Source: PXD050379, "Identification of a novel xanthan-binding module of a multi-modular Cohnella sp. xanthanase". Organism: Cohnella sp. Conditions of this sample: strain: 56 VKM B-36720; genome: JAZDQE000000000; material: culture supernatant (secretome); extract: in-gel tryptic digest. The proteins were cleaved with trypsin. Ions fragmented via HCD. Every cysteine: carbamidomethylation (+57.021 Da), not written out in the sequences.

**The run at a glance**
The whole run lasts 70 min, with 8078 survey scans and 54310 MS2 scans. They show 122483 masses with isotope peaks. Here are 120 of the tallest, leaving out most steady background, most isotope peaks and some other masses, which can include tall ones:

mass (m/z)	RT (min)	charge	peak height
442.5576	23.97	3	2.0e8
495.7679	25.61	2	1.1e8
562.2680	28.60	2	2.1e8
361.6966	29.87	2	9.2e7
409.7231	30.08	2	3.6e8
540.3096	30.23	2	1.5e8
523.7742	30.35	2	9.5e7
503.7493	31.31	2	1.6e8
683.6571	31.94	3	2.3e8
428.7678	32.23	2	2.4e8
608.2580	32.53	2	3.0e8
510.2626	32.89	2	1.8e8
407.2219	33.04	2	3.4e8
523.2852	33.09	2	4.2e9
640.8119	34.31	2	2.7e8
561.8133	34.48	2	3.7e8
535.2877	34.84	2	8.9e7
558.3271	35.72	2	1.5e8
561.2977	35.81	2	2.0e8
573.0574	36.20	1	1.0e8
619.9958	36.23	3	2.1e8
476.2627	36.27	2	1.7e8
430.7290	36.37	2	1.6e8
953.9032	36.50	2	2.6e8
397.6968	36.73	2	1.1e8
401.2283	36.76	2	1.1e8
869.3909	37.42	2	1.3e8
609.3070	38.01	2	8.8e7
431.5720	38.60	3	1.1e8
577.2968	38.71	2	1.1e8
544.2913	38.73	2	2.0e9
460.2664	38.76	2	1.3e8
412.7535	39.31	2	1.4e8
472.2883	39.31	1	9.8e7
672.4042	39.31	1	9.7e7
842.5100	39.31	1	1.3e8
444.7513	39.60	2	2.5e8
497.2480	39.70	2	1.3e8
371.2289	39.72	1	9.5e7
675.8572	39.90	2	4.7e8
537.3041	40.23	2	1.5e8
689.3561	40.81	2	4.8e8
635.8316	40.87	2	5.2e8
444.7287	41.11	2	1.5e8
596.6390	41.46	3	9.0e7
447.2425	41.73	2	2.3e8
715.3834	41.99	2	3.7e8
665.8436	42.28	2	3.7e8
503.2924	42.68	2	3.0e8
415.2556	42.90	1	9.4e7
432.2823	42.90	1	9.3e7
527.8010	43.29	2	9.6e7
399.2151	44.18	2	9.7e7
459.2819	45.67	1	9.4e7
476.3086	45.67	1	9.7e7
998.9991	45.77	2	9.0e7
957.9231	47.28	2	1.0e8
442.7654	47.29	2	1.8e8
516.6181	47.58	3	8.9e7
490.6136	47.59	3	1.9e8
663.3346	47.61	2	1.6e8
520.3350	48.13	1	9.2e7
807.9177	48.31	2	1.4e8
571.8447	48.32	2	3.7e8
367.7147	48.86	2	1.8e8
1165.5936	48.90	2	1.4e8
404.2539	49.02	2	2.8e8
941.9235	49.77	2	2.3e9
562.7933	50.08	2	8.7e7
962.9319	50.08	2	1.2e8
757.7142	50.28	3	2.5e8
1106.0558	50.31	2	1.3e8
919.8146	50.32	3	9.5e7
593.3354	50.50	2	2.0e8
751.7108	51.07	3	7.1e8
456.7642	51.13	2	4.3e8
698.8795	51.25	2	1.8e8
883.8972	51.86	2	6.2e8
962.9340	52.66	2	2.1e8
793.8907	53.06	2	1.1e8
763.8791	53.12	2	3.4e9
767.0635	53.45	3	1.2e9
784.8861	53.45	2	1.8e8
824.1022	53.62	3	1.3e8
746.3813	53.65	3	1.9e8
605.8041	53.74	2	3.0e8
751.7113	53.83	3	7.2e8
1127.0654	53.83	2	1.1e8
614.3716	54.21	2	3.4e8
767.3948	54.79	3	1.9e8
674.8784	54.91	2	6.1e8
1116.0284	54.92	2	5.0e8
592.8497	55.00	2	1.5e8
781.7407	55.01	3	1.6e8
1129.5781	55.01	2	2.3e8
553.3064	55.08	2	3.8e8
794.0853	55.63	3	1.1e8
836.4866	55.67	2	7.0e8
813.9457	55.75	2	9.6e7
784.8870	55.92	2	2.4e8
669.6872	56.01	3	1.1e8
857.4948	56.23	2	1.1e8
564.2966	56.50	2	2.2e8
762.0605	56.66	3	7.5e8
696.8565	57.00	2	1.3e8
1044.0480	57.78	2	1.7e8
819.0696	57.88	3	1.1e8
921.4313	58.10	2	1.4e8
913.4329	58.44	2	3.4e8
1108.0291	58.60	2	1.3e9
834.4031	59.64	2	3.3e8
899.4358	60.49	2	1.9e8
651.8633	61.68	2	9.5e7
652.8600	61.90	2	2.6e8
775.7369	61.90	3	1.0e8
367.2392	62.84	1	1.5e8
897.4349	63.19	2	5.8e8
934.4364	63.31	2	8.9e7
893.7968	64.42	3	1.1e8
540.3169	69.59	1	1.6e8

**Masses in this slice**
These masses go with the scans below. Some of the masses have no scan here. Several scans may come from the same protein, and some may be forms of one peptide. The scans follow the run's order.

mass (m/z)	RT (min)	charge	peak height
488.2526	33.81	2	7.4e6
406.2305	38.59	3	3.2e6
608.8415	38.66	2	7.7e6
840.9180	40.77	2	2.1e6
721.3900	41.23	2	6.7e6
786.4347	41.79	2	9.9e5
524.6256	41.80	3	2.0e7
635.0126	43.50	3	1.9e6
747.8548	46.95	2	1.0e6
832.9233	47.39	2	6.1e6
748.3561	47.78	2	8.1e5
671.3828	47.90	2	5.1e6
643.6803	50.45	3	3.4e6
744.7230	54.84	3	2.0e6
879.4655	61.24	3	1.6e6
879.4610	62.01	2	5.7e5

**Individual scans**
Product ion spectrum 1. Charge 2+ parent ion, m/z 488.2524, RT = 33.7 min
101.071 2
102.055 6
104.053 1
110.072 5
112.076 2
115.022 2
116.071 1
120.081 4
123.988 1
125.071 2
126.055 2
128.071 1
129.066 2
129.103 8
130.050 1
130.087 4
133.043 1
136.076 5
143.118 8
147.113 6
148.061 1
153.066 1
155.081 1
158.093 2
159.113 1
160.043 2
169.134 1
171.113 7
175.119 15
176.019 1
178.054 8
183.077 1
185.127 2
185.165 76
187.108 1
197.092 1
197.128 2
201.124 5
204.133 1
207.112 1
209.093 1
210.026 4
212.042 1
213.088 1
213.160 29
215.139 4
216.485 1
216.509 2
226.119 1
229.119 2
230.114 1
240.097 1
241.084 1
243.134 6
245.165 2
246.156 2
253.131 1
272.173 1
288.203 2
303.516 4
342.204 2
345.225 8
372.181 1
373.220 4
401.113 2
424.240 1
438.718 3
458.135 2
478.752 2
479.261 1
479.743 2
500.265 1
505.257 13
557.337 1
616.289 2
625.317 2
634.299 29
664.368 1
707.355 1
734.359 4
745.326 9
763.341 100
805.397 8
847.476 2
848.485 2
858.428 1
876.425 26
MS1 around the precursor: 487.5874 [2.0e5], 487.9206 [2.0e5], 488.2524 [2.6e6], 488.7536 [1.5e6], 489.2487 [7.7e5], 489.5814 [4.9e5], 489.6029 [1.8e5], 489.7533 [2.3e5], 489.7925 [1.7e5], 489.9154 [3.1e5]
Fragment ions:
* 763.341 = y_6+
* 185.165 = a_2+
* 213.160 = b_2+
* 634.299 = y_5+
* 876.425 = y_7+
* 175.119 = y_1+
* 505.257 = y_4+
* 745.326 = y_6-H2O+
* 143.118 = int GI-CO
* 345.225 = y_3+
* 171.113 = int GI
* 243.134 = int LE
* 102.055 = imm(E)
* 215.139 = int LE-CO
* 438.718 = y_7++
* 616.289 = y_5-H2O+
* 342.204 = b_3+
* 288.203 = y_2+
* 158.093 = y_1-NH3+
* 133.043 = imm(C(cam))
* 253.131 = y_4++
Suggested sequence: VLEECGIR (prob. 99%)
Protein: Succinate--CoA ligase [ADP-forming] subunit alpha (sucD, A0ABT6THC8, Cohnella hashimotonis)

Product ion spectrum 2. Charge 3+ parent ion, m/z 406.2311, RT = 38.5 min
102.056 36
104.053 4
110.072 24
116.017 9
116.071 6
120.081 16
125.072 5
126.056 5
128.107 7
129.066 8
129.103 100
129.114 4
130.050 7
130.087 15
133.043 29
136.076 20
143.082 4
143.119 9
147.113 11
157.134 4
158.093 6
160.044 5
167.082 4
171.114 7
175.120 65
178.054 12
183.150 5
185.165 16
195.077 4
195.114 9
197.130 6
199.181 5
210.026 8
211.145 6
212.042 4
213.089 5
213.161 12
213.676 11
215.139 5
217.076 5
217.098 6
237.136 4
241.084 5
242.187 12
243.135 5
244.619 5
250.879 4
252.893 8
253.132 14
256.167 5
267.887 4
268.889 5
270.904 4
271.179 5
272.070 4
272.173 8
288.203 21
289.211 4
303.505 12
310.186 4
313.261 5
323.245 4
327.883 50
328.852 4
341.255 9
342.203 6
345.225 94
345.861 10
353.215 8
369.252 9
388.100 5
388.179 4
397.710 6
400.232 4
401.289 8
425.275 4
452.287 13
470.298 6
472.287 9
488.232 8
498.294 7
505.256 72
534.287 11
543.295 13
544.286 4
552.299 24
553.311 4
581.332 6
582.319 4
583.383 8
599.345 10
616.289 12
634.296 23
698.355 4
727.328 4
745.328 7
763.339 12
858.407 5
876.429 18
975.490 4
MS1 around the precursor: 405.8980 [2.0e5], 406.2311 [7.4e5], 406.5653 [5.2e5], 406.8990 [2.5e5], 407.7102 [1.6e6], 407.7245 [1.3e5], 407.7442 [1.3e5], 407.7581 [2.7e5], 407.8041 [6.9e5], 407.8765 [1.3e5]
Relative to scan 1, this peptide measures about 241.18 Da heavier. The peaks in common include that scan's y_1+, y_2+, y_3+, y_4+, y_4++, y_5+, y_6+ and y_7+. Shifted by that mass: that scan's b_3+ to 583.383 (b_5+ here).
Fragment ions:
* 345.225 = y_3+
* 505.256 = y_4+
* 175.120 = y_1+
* 102.056 = imm(E)
* 133.043 = imm(C(cam))
* 552.299 = y_9++
* 634.296 = y_5+
* 288.203 = y_2+
* 876.429 = y_7+
* 253.132 = y_4++
* 543.295 = y_9-H2O++
* 616.289 = y_5-H2O+
* 763.339 = y_6+
* 242.187 = b_2+
* 341.255 = b_3+
* 488.232 = y_4-NH3+
* 583.383 = b_5+
* 745.328 = y_6-H2O+
* 470.298 = int KVLE
* 158.093 = y_1-NH3+
* 342.203 = int VLE
* 271.179 = y_2-NH3+
* 858.407 = y_7-H2O+
* 244.619 = y_4-NH3++
* 313.261 = a_3+
* 323.245 = b_3-H2O+
* 129.114 = imm(R)
* 975.490 = y_8+
Suggested sequence: IKVLEECGIR (prob. 99%)
Protein: Succinate--CoA ligase [ADP-forming] subunit alpha (sucD, A0ABT6THC8, Cohnella hashimotonis)

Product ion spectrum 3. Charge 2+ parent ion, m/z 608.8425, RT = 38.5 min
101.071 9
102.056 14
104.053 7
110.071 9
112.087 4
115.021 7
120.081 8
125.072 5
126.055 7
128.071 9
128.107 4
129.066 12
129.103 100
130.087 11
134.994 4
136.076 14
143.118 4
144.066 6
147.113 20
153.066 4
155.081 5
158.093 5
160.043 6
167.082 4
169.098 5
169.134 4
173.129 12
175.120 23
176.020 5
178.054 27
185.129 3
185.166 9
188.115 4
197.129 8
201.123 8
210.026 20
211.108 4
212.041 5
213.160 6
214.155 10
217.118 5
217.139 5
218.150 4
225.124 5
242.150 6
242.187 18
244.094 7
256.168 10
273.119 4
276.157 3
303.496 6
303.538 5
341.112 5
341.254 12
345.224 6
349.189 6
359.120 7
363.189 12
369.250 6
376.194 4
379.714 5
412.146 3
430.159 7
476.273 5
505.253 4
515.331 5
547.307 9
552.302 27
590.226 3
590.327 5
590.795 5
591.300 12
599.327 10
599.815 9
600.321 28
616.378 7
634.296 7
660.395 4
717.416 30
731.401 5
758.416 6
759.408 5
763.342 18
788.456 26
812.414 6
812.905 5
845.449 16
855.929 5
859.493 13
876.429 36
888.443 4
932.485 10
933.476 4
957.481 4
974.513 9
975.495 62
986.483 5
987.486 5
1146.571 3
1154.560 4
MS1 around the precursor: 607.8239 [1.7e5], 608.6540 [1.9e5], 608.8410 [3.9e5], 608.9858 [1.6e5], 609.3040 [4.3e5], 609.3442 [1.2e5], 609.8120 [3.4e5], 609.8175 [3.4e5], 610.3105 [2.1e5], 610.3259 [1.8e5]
The same neutral mass as scan 2, at another charge and at about the same time. Shared peaks include that scan's y_1+, y_3+, y_4+, y_5+, y_6+, y_7+, y_8+ and y_9++.
Fragment ions:
* 975.495 = y_8+
* 876.429 = y_7+
* 600.321 = precursor-NH3++
* 552.302 = y_9++
* 175.120 = y_1+
* 242.187 = b_2+
* 763.342 = y_6+
* 102.056 = imm(E)
* 341.254 = b_3+
* 634.296 = y_5+
* 345.224 = y_3+
* 158.093 = y_1-NH3+
* 505.253 = y_4+
* 112.087 = imm(R-NH3)
* 957.481 = y_8-H2O+
Suggested sequence: IKVLEECGIR (prob. 99%)
Protein: Succinate--CoA ligase [ADP-forming] subunit alpha (sucD, A0ABT6THC8, Cohnella hashimotonis)
Apparently also in the isolation window: AGDDAAGLAISEK, 2+, precursor 609.31. Ions: b_2+ 129.066, y_1+ 147.113, b_3+ 244.094, y_2+ 276.157, b_4+ 359.120, y_3+ 363.189, b_5+ 430.159, y_4+ 476.273, y_5+ 547.307, y_6+ 660.395, y_7+ 717.416, y_8+ 788.456, y_9+ 859.493, y_10+ 974.513, y_12+ 1146.571

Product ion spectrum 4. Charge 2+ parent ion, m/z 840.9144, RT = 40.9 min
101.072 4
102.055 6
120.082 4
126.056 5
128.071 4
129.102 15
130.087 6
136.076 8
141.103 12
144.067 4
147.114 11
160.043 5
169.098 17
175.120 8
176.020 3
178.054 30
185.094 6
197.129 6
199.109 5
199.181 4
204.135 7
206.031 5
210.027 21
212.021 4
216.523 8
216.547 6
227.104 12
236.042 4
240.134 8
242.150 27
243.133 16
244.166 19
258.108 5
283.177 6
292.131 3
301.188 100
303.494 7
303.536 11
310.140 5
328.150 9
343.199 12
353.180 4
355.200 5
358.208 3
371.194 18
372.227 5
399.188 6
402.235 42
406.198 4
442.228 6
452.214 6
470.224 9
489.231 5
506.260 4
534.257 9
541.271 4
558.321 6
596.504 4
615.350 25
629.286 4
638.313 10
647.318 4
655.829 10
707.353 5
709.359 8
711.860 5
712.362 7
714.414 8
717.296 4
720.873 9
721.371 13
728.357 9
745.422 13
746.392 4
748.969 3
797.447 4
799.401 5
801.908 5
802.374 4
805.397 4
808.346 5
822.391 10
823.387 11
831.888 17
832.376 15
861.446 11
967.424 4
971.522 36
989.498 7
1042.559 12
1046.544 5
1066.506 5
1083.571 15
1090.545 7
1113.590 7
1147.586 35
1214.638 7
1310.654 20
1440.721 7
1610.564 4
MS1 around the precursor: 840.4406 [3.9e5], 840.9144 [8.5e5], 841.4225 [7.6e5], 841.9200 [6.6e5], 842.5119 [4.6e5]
Fragment ions:
* 301.188 = y_3+
* 402.235 = y_4+
* 1147.586 = y_12+
* 242.150 = b_3+
* 615.350 = y_7+
* 1310.654 = y_13+
* 371.194 = b_4+
* 129.102 = y_1-H2O+
* 343.199 = a_4+
* 147.114 = y_1+
* 861.446 = y_9+
* 655.829 = y_13++
* 534.257 = b_5+
* 136.076 = imm(Y)
* 714.414 = y_8+
* 204.135 = y_2+
* 989.498 = y_10+
* 1090.545 = y_11+
* 130.087 = y_1-NH3+
* 558.321 = y_6+
* 102.055 = imm(E)
* 283.177 = y_3-H2O+
* 355.200 = int GVTP
* 1066.506 = b_10+
* 506.260 = a_5+
* 802.374 = b_8-H2O+
* 647.318 = y_13-NH3++
* 967.424 = b_9+
* 353.180 = b_4-H2O+
* 101.072 = a_2+
* 406.198 = int LEY
Suggested sequence: GALEYGTQM[Oxidation]VGGVTPGK (prob. 90%)
Protein: Succinate--CoA ligase [ADP-forming] subunit alpha (sucD, A0ABT6THC8, Cohnella hashimotonis)

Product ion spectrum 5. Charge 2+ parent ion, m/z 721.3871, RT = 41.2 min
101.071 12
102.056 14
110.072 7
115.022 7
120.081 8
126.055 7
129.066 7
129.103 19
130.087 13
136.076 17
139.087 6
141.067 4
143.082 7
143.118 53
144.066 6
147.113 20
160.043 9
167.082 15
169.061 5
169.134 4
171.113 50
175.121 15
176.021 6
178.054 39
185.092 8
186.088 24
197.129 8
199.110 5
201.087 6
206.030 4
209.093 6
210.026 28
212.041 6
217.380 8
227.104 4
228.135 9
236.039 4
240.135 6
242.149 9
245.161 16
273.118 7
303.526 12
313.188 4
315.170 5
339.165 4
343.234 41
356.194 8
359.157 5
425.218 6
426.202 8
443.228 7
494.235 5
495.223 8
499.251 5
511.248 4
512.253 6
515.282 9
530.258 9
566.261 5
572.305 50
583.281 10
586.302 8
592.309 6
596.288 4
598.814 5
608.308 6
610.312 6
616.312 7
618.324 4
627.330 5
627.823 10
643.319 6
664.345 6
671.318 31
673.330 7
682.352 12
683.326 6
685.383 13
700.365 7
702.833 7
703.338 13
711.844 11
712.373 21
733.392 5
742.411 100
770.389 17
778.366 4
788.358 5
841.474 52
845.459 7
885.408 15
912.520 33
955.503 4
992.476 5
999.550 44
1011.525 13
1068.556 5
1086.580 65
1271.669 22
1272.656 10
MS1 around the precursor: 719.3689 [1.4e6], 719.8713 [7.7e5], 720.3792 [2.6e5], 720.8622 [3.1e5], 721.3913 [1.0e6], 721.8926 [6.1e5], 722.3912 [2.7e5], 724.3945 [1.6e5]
Fragment ions:
* 742.411 = y_8+
* 1086.580 = y_12+
* 143.118 = a_2+
* 841.474 = y_9+
* 171.113 = b_2+
* 572.305 = y_6+
* 999.550 = y_11+
* 343.234 = y_3+
* 912.520 = y_10+
* 186.088 = int GQ
* 1271.669 = y_14+
* 147.113 = y_1+
* 129.103 = y_1-H2O+
* 130.087 = y_1-NH3+
* 685.383 = y_7+
* 101.071 = imm(Q)
* 682.352 = b_8-H2O+
* 627.823 = y_14-NH3++
* 583.281 = b_7-H2O+
* 530.258 = b_6+
* 228.135 = b_3+
* 515.282 = y_5+
* 197.129 = int PV
* 426.202 = b_5-NH3+
* 356.194 = b_4+
* 700.365 = b_8+
* 443.228 = b_5+
* 273.118 = int GQS
* 425.218 = b_5-H2O+
* 598.814 = y_13-H2O++
* 315.170 = int SAVG
* 627.330 = y_14-H2O++
* 339.165 = b_4-NH3+
* 169.134 = int PV-CO
Suggested sequence: GIGQSSAVGIGGDPVK (prob. 99%)
Protein: a variant or close relative of Succinate--CoA ligase [ADP-forming] subunit alpha (sucD, A0ABT6THC8, Cohnella hashimotonis)

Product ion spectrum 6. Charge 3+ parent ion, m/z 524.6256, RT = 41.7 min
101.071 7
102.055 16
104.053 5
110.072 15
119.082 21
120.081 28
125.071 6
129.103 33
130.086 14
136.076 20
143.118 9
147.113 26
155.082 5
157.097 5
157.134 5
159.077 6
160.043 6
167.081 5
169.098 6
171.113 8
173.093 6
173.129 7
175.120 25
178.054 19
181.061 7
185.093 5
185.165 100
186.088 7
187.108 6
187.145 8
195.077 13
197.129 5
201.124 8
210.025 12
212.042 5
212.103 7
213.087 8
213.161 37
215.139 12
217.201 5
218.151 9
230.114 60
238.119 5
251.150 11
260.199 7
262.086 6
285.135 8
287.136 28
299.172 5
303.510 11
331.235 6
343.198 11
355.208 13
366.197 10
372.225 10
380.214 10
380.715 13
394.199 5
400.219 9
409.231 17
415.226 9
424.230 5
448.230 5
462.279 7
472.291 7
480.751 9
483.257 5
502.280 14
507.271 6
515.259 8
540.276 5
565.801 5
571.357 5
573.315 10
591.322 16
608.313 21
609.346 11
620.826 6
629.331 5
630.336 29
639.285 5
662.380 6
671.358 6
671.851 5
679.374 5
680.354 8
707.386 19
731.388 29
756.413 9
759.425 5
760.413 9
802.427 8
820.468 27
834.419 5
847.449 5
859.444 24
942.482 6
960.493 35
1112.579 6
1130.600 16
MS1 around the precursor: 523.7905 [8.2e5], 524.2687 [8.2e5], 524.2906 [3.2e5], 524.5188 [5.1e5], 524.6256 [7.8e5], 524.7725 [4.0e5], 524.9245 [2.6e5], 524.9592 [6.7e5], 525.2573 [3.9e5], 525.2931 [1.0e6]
Fragment ions:
* 185.165 = a_2+
* 230.114 = int TGA
* 213.161 = b_2+
* 960.493 = y_10+
* 129.103 = y_1-H2O+
* 731.388 = y_7+
* 630.336 = y_6+
* 287.136 = int TQG
* 120.081 = imm(F)
* 147.113 = y_1+
* 859.444 = y_9+
* 1130.600 = y_12+
* 110.072 = imm(H)
* 130.086 = y_1-NH3+
* 502.280 = y_4+
* 355.208 = y_3+
* 343.198 = int ITQ
* 573.315 = y_5+
* 366.197 = y_7++
* 218.151 = y_2+
* 400.219 = int ITQG
* 480.751 = y_10++
* 680.354 = y_14++
* 201.124 = y_2-NH3+
* 802.427 = y_8+
* 101.071 = imm(Q)
* 212.103 = int TGA-H2O
* 620.826 = y_13-H2O++
* 942.482 = y_10-H2O+
* 671.358 = y_14-H2O++
* 1112.579 = y_12-H2O+
* 671.851 = y_14-NH3++
* 565.801 = y_12++
* 299.172 = int QGI
Suggested sequence: VITQGITGATGAFHAK (prob. 99%)
Protein: Succinate--CoA ligase [ADP-forming] subunit alpha (sucD, A0ABT6THC8, Cohnella hashimotonis)

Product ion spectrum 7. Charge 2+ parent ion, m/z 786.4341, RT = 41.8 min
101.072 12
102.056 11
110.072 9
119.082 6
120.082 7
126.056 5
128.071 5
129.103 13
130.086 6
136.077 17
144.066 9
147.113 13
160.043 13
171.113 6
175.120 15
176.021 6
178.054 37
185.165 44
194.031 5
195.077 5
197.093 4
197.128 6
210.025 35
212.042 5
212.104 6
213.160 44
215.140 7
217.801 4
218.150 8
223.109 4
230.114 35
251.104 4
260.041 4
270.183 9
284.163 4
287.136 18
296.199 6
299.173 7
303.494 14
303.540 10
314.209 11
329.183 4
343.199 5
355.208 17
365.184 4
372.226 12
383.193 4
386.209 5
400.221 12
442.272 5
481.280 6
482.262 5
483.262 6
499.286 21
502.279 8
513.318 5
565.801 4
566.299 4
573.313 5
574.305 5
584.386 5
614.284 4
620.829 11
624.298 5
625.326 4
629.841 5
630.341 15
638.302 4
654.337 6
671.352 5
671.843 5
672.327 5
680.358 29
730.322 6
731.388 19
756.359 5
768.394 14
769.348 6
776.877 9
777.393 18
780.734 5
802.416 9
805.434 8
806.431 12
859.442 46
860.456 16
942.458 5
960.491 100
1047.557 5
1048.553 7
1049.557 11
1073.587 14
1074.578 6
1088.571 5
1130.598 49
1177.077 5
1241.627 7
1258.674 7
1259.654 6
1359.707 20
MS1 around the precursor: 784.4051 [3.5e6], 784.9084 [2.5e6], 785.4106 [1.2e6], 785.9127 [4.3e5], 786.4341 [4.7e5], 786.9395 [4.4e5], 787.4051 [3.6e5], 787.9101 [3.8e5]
The same neutral mass as scan 6, in a different charge state and at about the same time. The peaks in common include scan 6's y_6+, y_7+, y_8+, y_9+, y_10+, y_12+, y_12++ and y_14++.
Fragment ions:
* 960.491 = y_10+
* 1130.598 = y_12+
* 859.442 = y_9+
* 213.160 = b_2+
* 185.165 = a_2+
* 230.114 = int TQ
* 680.358 = y_14++
* 499.286 = b_5+
* 1359.707 = y_14+
* 731.388 = y_7+
* 287.136 = int TQG
* 355.208 = y_3+
* 630.341 = y_6+
* 1073.587 = y_11+
* 129.103 = y_1-H2O+
* 147.113 = y_1+
* 400.221 = int ITQG
* 101.072 = imm(Q)
* 314.209 = b_3+
* 620.829 = y_13-H2O++
* 802.416 = y_8+
* 110.072 = imm(H)
* 502.279 = y_4+
* 218.150 = y_2+
* 120.082 = imm(F)
* 299.173 = int QGI
* 1241.627 = y_13-NH3+
* 1258.674 = y_13+
* 215.140 = int IT
* 481.280 = b_5-H2O+
* 212.104 = int TQ-H2O
* 130.086 = y_1-NH3+
* 171.113 = int GI
* 197.128 = int IT-H2O
* 296.199 = b_3-H2O+
* 671.352 = y_14-H2O++
* 629.841 = y_13++
* 482.262 = b_5-NH3+
* 442.272 = b_4+
* 573.313 = y_5+
* 343.199 = int ITQ
* 671.843 = y_14-NH3++
* 566.299 = y_12++ M+1
* 565.801 = y_12++
* 329.183 = int GITG
Suggested sequence: VITQGITGATGAFHAK (prob. 99%)
Protein: Succinate--CoA ligase [ADP-forming] subunit alpha (sucD, A0ABT6THC8, Cohnella hashimotonis)

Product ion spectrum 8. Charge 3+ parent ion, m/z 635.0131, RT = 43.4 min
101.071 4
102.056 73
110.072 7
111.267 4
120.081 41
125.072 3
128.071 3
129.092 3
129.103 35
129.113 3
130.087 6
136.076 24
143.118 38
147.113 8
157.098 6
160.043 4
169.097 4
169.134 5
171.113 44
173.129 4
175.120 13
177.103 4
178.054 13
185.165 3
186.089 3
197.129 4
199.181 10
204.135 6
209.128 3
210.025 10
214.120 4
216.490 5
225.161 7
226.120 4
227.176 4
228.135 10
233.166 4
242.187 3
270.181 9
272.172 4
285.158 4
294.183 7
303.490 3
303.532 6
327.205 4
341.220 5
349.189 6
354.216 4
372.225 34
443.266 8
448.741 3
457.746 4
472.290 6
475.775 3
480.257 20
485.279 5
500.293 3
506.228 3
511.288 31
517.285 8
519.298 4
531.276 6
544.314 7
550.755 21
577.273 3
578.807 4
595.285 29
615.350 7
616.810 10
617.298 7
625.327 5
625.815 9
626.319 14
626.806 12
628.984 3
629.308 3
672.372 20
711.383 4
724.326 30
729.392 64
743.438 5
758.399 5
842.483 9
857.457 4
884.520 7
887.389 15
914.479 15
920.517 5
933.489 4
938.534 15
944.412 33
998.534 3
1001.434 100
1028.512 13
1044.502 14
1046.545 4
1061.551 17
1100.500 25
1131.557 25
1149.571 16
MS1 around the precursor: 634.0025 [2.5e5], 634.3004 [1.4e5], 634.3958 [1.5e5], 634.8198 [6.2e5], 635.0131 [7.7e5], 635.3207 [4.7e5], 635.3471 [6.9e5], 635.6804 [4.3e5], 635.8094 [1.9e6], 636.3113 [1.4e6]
Fragment ions:
* 729.392 = y_9+
* 120.081 = imm(F)
* 129.103 = y_1-H2O+
* 372.225 = y_4+
* 672.372 = y_8+
* 1061.551 = b_10+
* 914.479 = b_9+
* 1044.502 = b_10-NH3+
* 228.135 = int IGG
* 842.483 = y_10+
* 443.266 = y_5+
* 147.113 = y_1+
* 544.314 = y_6+
* 615.350 = y_7+
* 130.087 = y_1-NH3+
* 531.276 = b_10++
* 204.135 = y_2+
* 758.399 = b_7+
* 1046.545 = y_12+
* 578.807 = b_11-H2O++
* 711.383 = y_9-H2O+
* 354.216 = y_4-H2O+
* 327.205 = int TKP
* 457.746 = b_9++
* 857.457 = b_8+
* 226.120 = int PAG
* 186.089 = b_2+
* 500.293 = int PVVGF
* 448.741 = b_9-H2O++
Suggested sequence: ANM[Oxidation]TKPVVGFIGGATAPAGK (prob. 99%)
Protein: Succinate--CoA ligase [ADP-forming] subunit alpha (sucD, A0ABT6THC8, Cohnella hashimotonis)

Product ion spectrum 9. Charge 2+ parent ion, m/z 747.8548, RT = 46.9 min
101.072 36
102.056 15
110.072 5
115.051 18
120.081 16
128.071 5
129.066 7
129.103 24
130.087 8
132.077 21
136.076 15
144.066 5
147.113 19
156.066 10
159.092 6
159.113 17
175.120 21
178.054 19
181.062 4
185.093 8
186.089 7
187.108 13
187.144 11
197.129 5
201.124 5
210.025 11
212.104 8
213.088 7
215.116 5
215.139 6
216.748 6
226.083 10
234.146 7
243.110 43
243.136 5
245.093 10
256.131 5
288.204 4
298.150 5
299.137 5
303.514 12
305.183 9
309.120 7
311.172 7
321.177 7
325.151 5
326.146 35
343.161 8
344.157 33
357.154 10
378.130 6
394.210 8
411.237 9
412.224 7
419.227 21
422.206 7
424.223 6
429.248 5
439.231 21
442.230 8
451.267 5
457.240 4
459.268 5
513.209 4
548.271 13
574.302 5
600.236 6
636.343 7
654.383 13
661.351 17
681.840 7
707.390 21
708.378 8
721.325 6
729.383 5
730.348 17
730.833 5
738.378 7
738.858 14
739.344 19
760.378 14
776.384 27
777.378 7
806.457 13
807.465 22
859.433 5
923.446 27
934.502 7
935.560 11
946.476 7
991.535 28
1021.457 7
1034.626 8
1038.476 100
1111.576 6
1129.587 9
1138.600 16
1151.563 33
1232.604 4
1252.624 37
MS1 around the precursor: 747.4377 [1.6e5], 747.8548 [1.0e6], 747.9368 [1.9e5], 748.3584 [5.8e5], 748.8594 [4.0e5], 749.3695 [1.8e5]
Fragment ions:
* 1038.476 = y_9+
* 243.110 = b_3+
* 1252.624 = y_11+
* 101.072 = imm(Q)
* 326.146 = b_4-H2O+
* 344.157 = b_4+
* 1151.563 = y_10+
* 923.446 = y_8+
* 776.384 = y_7+
* 129.103 = y_1-H2O+
* 439.231 = b_5-H2O+
* 419.227 = y_4+
* 739.344 = precursor-NH3++
* 147.113 = y_1+
* 115.051 = b_2+
* 661.351 = y_6+
* 120.081 = imm(F)
* 102.056 = imm(E)
* 738.858 = precursor-H2O++
* 548.271 = y_5+
* 187.144 = int TI-CO
* 226.083 = b_3-NH3+
* 305.183 = y_3+
* 130.087 = y_1-NH3+
* 1021.457 = y_9-NH3+
* 681.840 = y_12-H2O++
* 186.089 = int GQ
* 215.139 = int TI
* 378.130 = int DFD
* 215.116 = a_3+
* 429.248 = a_5+
* 197.129 = int TI-H2O
* 243.136 = int LE
* 457.240 = b_5+
Suggested sequence: GGQTIDFDLENGTK (prob. 90%)
Protein: a variant or close relative of Succinate--CoA ligase [ADP-forming] subunit alpha (sucD, A0ABT6THC8, Cohnella hashimotonis)

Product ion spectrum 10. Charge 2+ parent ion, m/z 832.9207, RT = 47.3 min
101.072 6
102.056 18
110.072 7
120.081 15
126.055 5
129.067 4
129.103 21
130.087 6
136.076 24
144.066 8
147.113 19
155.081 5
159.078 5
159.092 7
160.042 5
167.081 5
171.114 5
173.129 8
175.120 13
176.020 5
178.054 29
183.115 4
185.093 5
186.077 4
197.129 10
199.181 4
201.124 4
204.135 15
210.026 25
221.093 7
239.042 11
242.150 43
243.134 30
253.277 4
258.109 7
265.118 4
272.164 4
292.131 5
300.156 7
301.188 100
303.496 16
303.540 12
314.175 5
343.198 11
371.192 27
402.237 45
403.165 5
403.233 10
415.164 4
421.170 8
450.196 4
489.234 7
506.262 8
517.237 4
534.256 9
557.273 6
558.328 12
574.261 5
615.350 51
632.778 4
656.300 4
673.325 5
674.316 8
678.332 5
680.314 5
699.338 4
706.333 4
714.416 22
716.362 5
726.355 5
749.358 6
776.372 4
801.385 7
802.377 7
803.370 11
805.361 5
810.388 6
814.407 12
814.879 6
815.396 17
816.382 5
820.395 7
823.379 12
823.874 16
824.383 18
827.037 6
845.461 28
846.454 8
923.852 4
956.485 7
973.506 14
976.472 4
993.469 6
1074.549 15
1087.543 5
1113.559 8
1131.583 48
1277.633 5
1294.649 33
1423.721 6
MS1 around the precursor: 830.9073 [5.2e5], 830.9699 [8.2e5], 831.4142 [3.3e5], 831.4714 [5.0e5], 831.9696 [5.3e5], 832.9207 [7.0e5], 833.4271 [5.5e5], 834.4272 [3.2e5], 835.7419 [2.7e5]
Relative to scan 4, this peptide measures about 15.99 Da lighter. The peaks in common include scan 4's b_5+, y_1+, y_2+, y_3+, y_4+, y_6+, y_7+ and y_8+. Shifted by that mass: scan 4's y_9+ to 845.461, y_10+ to 973.506, y_11+ to 1074.549, y_12+ to 1131.583, y_13+ to 1294.649.
Fragment ions:
* 301.188 = y_3+
* 615.350 = y_7+
* 1131.583 = y_12+
* 402.237 = y_4+
* 242.150 = b_3+
* 1294.649 = y_13+
* 243.134 = int LE
* 845.461 = y_9+
* 371.192 = b_4+
* 136.076 = imm(Y)
* 714.416 = y_8+
* 129.103 = y_1-H2O+
* 147.113 = y_1+
* 102.056 = imm(E)
* 204.135 = y_2+
* 1074.549 = y_11+
* 973.506 = y_10+
* 558.328 = y_6+
* 343.198 = a_4+
* 803.370 = b_8-NH3+
* 534.256 = b_5+
* 674.316 = b_7-H2O+
* 506.262 = a_5+
* 1113.559 = y_12-H2O+
* 173.129 = int VT-CO
* 956.485 = y_10-NH3+
* 802.377 = b_8-H2O+
* 820.395 = b_8+
* 221.093 = int YG
* 130.087 = y_1-NH3+
* 101.072 = a_2+
* 155.081 = int PG
* 1277.633 = y_13-NH3+
* 159.078 = int GT
* 183.115 = int VT-H2O
* 201.124 = int VT
* 129.067 = b_2+
* 450.196 = int YGTQ
Suggested sequence: GALEYGTQMVGGVTPGK (prob. 99%)
Protein: Succinate--CoA ligase [ADP-forming] subunit alpha (sucD, A0ABT6THC8, Cohnella hashimotonis)

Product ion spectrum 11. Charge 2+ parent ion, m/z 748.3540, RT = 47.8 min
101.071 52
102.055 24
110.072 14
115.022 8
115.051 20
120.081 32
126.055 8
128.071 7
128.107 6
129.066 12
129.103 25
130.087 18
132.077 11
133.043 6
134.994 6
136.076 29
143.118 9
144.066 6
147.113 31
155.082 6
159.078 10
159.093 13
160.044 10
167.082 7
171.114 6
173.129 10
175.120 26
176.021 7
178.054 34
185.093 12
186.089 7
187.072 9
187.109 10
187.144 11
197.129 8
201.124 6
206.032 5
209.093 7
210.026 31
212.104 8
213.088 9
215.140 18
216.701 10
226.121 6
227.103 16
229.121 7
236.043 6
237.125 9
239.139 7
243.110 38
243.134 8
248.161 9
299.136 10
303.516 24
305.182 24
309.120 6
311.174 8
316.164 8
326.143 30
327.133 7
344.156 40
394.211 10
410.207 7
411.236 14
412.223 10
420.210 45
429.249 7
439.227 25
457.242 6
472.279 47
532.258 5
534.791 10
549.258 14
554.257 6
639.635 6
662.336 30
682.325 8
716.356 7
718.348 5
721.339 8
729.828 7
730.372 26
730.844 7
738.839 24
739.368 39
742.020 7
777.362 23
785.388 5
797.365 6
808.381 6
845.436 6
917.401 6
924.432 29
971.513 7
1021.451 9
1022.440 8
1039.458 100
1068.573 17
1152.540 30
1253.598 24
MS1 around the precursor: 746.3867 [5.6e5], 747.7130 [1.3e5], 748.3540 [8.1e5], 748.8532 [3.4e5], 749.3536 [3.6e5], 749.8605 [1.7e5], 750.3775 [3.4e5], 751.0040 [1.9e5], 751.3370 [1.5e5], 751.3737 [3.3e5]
Relative to scan 9, the neutral mass is about 1.00 Da heavier. Shared peaks include that scan's b_2+, b_3+, b_4+, b_5+, y_1+ and y_3+. Shifted by that mass: scan 9's y_5+ to 549.258, y_6+ to 662.336, y_8+ to 924.432, y_9+ to 1039.458, y_10+ to 1152.540.
Fragment ions:
* 1039.458 = y_9+
* 101.071 = imm(Q)
* 420.210 = y_4+
* 344.156 = b_4+
* 243.110 = b_3+
* 120.081 = imm(F)
* 147.113 = y_1+
* 662.336 = y_6+
* 326.143 = b_4-H2O+
* 1152.540 = y_10+
* 924.432 = y_8+
* 129.103 = y_1-H2O+
* 439.227 = b_5-H2O+
* 305.182 = y_3+
* 1253.598 = y_11+
* 102.055 = imm(E)
* 777.362 = y_7+
* 115.051 = b_2+
* 130.087 = y_1-NH3+
* 549.258 = y_5+
* 248.161 = y_2+
* 1021.451 = y_9-H2O+
* 1022.440 = y_9-NH3+
* 316.164 = a_4+
* 682.325 = y_12-H2O++
* 327.133 = b_4-NH3+
* 429.249 = a_5+
* 554.257 = b_6-H2O+
* 457.242 = b_5+
Suggested sequence: GGQTIDFDLEN[Deamidated]GTK (prob. 99%)
Protein: a variant or close relative of Succinate--CoA ligase [ADP-forming] subunit alpha (sucD, A0ABT6THC8, Cohnella hashimotonis)

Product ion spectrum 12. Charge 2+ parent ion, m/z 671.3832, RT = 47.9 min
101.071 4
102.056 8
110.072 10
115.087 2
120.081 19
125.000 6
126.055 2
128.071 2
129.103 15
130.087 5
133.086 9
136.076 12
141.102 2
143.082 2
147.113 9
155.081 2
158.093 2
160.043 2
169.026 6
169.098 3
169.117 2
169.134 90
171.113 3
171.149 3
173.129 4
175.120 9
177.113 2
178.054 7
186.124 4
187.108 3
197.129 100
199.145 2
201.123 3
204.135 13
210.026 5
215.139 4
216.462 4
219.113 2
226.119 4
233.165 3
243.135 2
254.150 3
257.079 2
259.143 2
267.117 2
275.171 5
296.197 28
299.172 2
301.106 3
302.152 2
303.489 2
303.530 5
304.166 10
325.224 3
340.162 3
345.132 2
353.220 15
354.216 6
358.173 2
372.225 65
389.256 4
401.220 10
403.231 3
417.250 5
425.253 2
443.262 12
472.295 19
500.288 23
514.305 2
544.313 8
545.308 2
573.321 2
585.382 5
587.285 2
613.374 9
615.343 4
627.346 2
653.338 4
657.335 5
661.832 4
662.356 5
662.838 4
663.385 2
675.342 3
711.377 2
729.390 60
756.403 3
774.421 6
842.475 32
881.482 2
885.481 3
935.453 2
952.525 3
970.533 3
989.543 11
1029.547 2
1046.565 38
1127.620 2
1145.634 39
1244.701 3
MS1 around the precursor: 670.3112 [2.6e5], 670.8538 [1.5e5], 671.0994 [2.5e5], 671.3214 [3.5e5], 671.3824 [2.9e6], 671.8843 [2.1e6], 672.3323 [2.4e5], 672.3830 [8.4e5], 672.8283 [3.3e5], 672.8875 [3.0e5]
Against scan 8, the neutral mass is about 561.27 Da lighter. The peaks in common include that scan's y_2+, y_4+, y_5+, y_6+, y_7+, y_9+, y_10+ and y_12+. Shifted by that mass: scan 8's b_7+ to 197.129 (b_2+ here), b_8+ to 296.197 (b_3+ here), b_9+ to 353.220 (b_4+ here), b_10+ to 500.288 (b_5+ here).
Fragment ions:
* 197.129 = b_2+
* 169.134 = a_2+
* 372.225 = y_4+
* 729.390 = y_9+
* 1145.634 = y_13+
* 1046.565 = y_12+
* 842.475 = y_10+
* 296.197 = b_3+
* 500.288 = b_5+
* 120.081 = imm(F)
* 472.295 = a_5+
* 129.103 = y_1-H2O+
* 353.220 = b_4+
* 204.135 = y_2+
* 443.262 = y_5+
* 989.543 = y_11+
* 304.166 = int VGF
* 147.113 = y_1+
* 613.374 = b_6+
* 544.313 = y_6+
* 354.216 = y_4-H2O+
* 417.250 = int VGFI
* 130.087 = y_1-NH3+
* 275.171 = y_3+
* 226.119 = int PAG
* 186.124 = y_2-H2O+
* 615.343 = y_7+
* 1244.701 = y_14+
* 171.113 = int IG
* 169.098 = int AP
* 171.149 = int VV-CO
* 970.533 = b_11+
* 952.525 = b_11-H2O+
* 187.108 = y_2-NH3+
* 325.224 = a_4+
* 1029.547 = y_12-NH3+
* 711.377 = y_9-H2O+
* 199.145 = int VV
* 141.102 = int AP-CO
* 1127.620 = y_13-H2O+
* 573.321 = y_13++
* 299.172 = y_7-H2O++
* 881.482 = b_10-H2O+
Suggested sequence: PVVGFIGGATAPAGK (prob. 99%)
Protein: Succinate--CoA ligase [ADP-forming] subunit alpha (sucD, A0ABT6THC8, Cohnella hashimotonis)

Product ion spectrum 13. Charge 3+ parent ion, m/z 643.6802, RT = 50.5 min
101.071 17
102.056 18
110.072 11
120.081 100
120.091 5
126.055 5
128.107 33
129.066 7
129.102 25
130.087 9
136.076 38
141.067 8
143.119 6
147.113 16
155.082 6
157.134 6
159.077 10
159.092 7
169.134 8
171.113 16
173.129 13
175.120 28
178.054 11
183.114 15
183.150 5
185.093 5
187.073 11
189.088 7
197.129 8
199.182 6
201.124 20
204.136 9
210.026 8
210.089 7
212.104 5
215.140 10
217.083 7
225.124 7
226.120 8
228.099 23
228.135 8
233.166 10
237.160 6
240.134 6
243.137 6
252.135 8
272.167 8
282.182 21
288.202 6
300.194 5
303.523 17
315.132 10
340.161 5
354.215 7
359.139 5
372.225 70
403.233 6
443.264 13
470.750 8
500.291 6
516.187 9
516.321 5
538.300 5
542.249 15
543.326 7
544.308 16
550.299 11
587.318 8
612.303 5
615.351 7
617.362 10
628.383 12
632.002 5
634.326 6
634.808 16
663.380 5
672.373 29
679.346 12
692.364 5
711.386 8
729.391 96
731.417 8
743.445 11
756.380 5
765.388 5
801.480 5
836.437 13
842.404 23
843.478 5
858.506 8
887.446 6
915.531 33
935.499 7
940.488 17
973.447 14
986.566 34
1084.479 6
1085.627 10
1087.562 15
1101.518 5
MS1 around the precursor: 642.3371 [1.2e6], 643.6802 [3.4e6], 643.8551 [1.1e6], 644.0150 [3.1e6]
Compared with scan 8, this peptide measures about 26.00 Da heavier. The peaks in common include that scan's y_1+, y_2+, y_4+, y_5+, y_6+, y_7+, y_8+ and y_9+. Shifted by that mass, divided by the ion's charge: that scan's b_9+ to 940.488, b_9++ to 470.750, b_10+ to 1087.562.
Fragment ions:
* 120.081 = imm(F)
* 729.391 = y_9+
* 372.225 = y_4+
* 672.373 = y_8+
* 129.102 = y_1-H2O+
* 228.099 = b_2+
* 940.488 = b_9+
* 147.113 = y_1+
* 544.308 = y_6+
* 1087.562 = b_10+
* 443.264 = y_5+
* 204.136 = y_2+
* 130.087 = y_1-NH3+
* 228.135 = int IGG
* 226.120 = int PAG
* 711.386 = y_9-H2O+
* 470.750 = b_9++
* 615.351 = y_7+
* 354.215 = y_4-H2O+
* 210.089 = b_2-H2O+
* 500.291 = int PVVGF
* 403.233 = int VVGF
* 240.134 = int APA
* 359.139 = b_3+
Suggested sequence: [Acetyl]-ANMTKPVVGFIGGATAPAGK (prob. 85%); else another sequence or form (prob. 15%)
Protein: Succinate--CoA ligase [ADP-forming] subunit alpha (sucD, A0ABT6THC8, Cohnella hashimotonis)

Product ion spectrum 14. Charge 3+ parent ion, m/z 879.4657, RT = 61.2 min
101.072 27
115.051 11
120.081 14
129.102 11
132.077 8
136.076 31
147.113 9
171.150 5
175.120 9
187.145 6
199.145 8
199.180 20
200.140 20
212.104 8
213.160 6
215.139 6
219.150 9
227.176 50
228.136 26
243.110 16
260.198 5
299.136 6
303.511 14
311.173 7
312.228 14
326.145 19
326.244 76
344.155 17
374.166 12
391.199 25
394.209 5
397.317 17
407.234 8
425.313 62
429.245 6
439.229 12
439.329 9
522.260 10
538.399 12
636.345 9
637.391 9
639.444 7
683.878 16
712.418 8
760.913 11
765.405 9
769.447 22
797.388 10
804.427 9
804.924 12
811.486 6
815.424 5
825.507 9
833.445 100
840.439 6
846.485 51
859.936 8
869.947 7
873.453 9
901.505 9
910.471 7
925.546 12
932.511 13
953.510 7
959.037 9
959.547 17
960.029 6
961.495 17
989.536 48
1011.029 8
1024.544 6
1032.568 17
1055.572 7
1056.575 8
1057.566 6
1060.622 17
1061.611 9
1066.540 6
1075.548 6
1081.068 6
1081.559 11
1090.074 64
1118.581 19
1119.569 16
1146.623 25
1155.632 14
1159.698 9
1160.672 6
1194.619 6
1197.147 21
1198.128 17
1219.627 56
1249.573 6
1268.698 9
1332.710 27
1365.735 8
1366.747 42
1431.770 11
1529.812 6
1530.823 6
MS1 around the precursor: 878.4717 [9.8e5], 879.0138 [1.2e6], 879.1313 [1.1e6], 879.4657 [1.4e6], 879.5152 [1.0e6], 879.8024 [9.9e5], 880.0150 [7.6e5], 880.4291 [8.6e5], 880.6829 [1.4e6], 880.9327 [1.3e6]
Fragment ions:
* 1090.074 = y_19++
* 846.485 = y_7+
* 101.072 = imm(Q)
* 1146.623 = y_20++
* 1197.147 = y_21++
* 326.145 = b_4-H2O+
* 959.547 = y_17++ M+1
* 344.155 = b_4+
* 1060.622 = y_9+
* 1032.568 = y_18++
* 243.110 = b_3+
* 120.081 = imm(F)
* 439.229 = b_5-H2O+
* 115.051 = b_2+
* 1081.559 = y_19-NH3++
* 1159.698 = y_10+
* 959.037 = y_17++
* 873.453 = precursor-NH3+++
* 636.345 = y_5+
* 175.120 = y_1+
* 901.505 = y_16++
* 1081.068 = y_19-H2O++
Suggested sequence: GGQTIDFDLENGTKVTLPIFNTVR as its M+1 isotope (prob. 99%)
Protein: a variant or close relative of Succinate--CoA ligase [ADP-forming] subunit alpha (sucD, A0ABT6THC8, Cohnella hashimotonis)

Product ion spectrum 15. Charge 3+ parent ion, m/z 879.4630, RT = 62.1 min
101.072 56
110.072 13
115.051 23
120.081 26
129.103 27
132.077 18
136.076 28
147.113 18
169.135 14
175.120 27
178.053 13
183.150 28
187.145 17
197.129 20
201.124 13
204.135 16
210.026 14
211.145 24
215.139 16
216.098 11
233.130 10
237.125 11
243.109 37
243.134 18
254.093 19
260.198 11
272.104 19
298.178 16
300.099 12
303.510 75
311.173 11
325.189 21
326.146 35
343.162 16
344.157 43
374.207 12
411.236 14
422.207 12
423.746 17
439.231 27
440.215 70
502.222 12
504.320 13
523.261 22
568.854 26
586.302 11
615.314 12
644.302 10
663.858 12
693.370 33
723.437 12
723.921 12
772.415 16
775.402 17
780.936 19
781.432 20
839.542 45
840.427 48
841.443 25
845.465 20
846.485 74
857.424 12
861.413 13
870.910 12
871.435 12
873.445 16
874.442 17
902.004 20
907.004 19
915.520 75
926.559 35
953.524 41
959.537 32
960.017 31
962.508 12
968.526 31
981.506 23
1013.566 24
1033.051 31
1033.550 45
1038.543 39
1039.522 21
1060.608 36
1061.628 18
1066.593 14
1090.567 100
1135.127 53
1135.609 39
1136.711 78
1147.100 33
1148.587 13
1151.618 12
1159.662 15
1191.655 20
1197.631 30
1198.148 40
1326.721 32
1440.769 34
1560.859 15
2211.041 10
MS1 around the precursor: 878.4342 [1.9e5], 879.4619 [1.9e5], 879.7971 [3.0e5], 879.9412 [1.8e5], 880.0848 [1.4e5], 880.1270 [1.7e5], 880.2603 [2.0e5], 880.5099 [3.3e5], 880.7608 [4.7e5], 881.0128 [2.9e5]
Compared with scan 11, this peptide measures about 1140.67 Da heavier. Recurring here: scan 11's b_2+, b_3+ and b_4+. Shifted by that mass: that scan's y_4+ to 1560.859 (y_14+ here).
Fragment ions:
* 1090.567 = y_19++
* 846.485 = y_7+
* 440.215 = b_5-NH3+
* 101.072 = imm(Q)
* 1033.550 = y_18++ M+1
* 344.157 = b_4+
* 243.109 = b_3+
* 1060.608 = y_9+
* 326.146 = b_4-H2O+
* 1147.100 = y_20++
* 959.537 = y_17++
* 1033.051 = y_18++
* 1197.631 = y_21++
* 175.120 = y_1+
* 439.231 = b_5-H2O+
* 120.081 = imm(F)
* 841.443 = y_22+++
* 115.051 = b_2+
* 902.004 = y_16++
* 845.465 = y_15++
* 781.432 = y_14++ M+1
* 780.936 = y_14++
* 423.746 = y_7++
* 772.415 = y_14-NH3++
* 873.445 = precursor-H2O+++
* 1560.859 = y_14+
* 1159.662 = y_10+
* 723.437 = y_13++
Suggested sequence: GGQTIDFDLEN[Deamidated]GTKVTLPIFNTVR (prob. 85%); else another sequence or form (prob. 15%)
Protein: a variant or close relative of Succinate--CoA ligase [ADP-forming] subunit alpha (sucD, A0ABT6THC8, Cohnella hashimotonis)

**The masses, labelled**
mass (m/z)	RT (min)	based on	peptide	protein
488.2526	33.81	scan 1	VLEECGIR	sucD
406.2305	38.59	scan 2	IKVLEECGIR	sucD
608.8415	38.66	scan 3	IKVLEECGIR	sucD
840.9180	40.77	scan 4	GALEYGTQM[Oxidation]VGGVTPGK	sucD
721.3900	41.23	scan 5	GIGQSSAVGIGGDPVK	a variant or close relative of sucD
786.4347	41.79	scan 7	VITQGITGATGAFHAK	sucD
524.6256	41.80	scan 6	VITQGITGATGAFHAK	sucD
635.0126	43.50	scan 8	ANM[Oxidation]TKPVVGFIGGATAPAGK	sucD
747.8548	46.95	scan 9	GGQTIDFDLENGTK	a variant or close relative of sucD
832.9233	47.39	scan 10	GALEYGTQMVGGVTPGK	sucD
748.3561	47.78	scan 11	GGQTIDFDLEN[Deamidated]GTK	a variant or close relative of sucD
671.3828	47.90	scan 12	PVVGFIGGATAPAGK	sucD
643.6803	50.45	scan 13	[Acetyl]-ANMTKPVVGFIGGATAPAGK	sucD
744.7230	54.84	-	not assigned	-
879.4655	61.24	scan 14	GGQTIDFDLENGTKVTLPIFNTVR as its M+1 isotope	a variant or close relative of sucD
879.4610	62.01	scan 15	GGQTIDFDLEN[Deamidated]GTKVTLPIFNTVR	a variant or close relative of sucD

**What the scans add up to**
- Scans 1, 2, 3, 4, 5, 6, 7, 8, 9, 10, 11, 12, 13, 14 and 15: 9 peptides of Succinate--CoA ligase [ADP-forming] subunit alpha (sucD, A0ABT6THC8, Cohnella hashimotonis) or of its close relatives.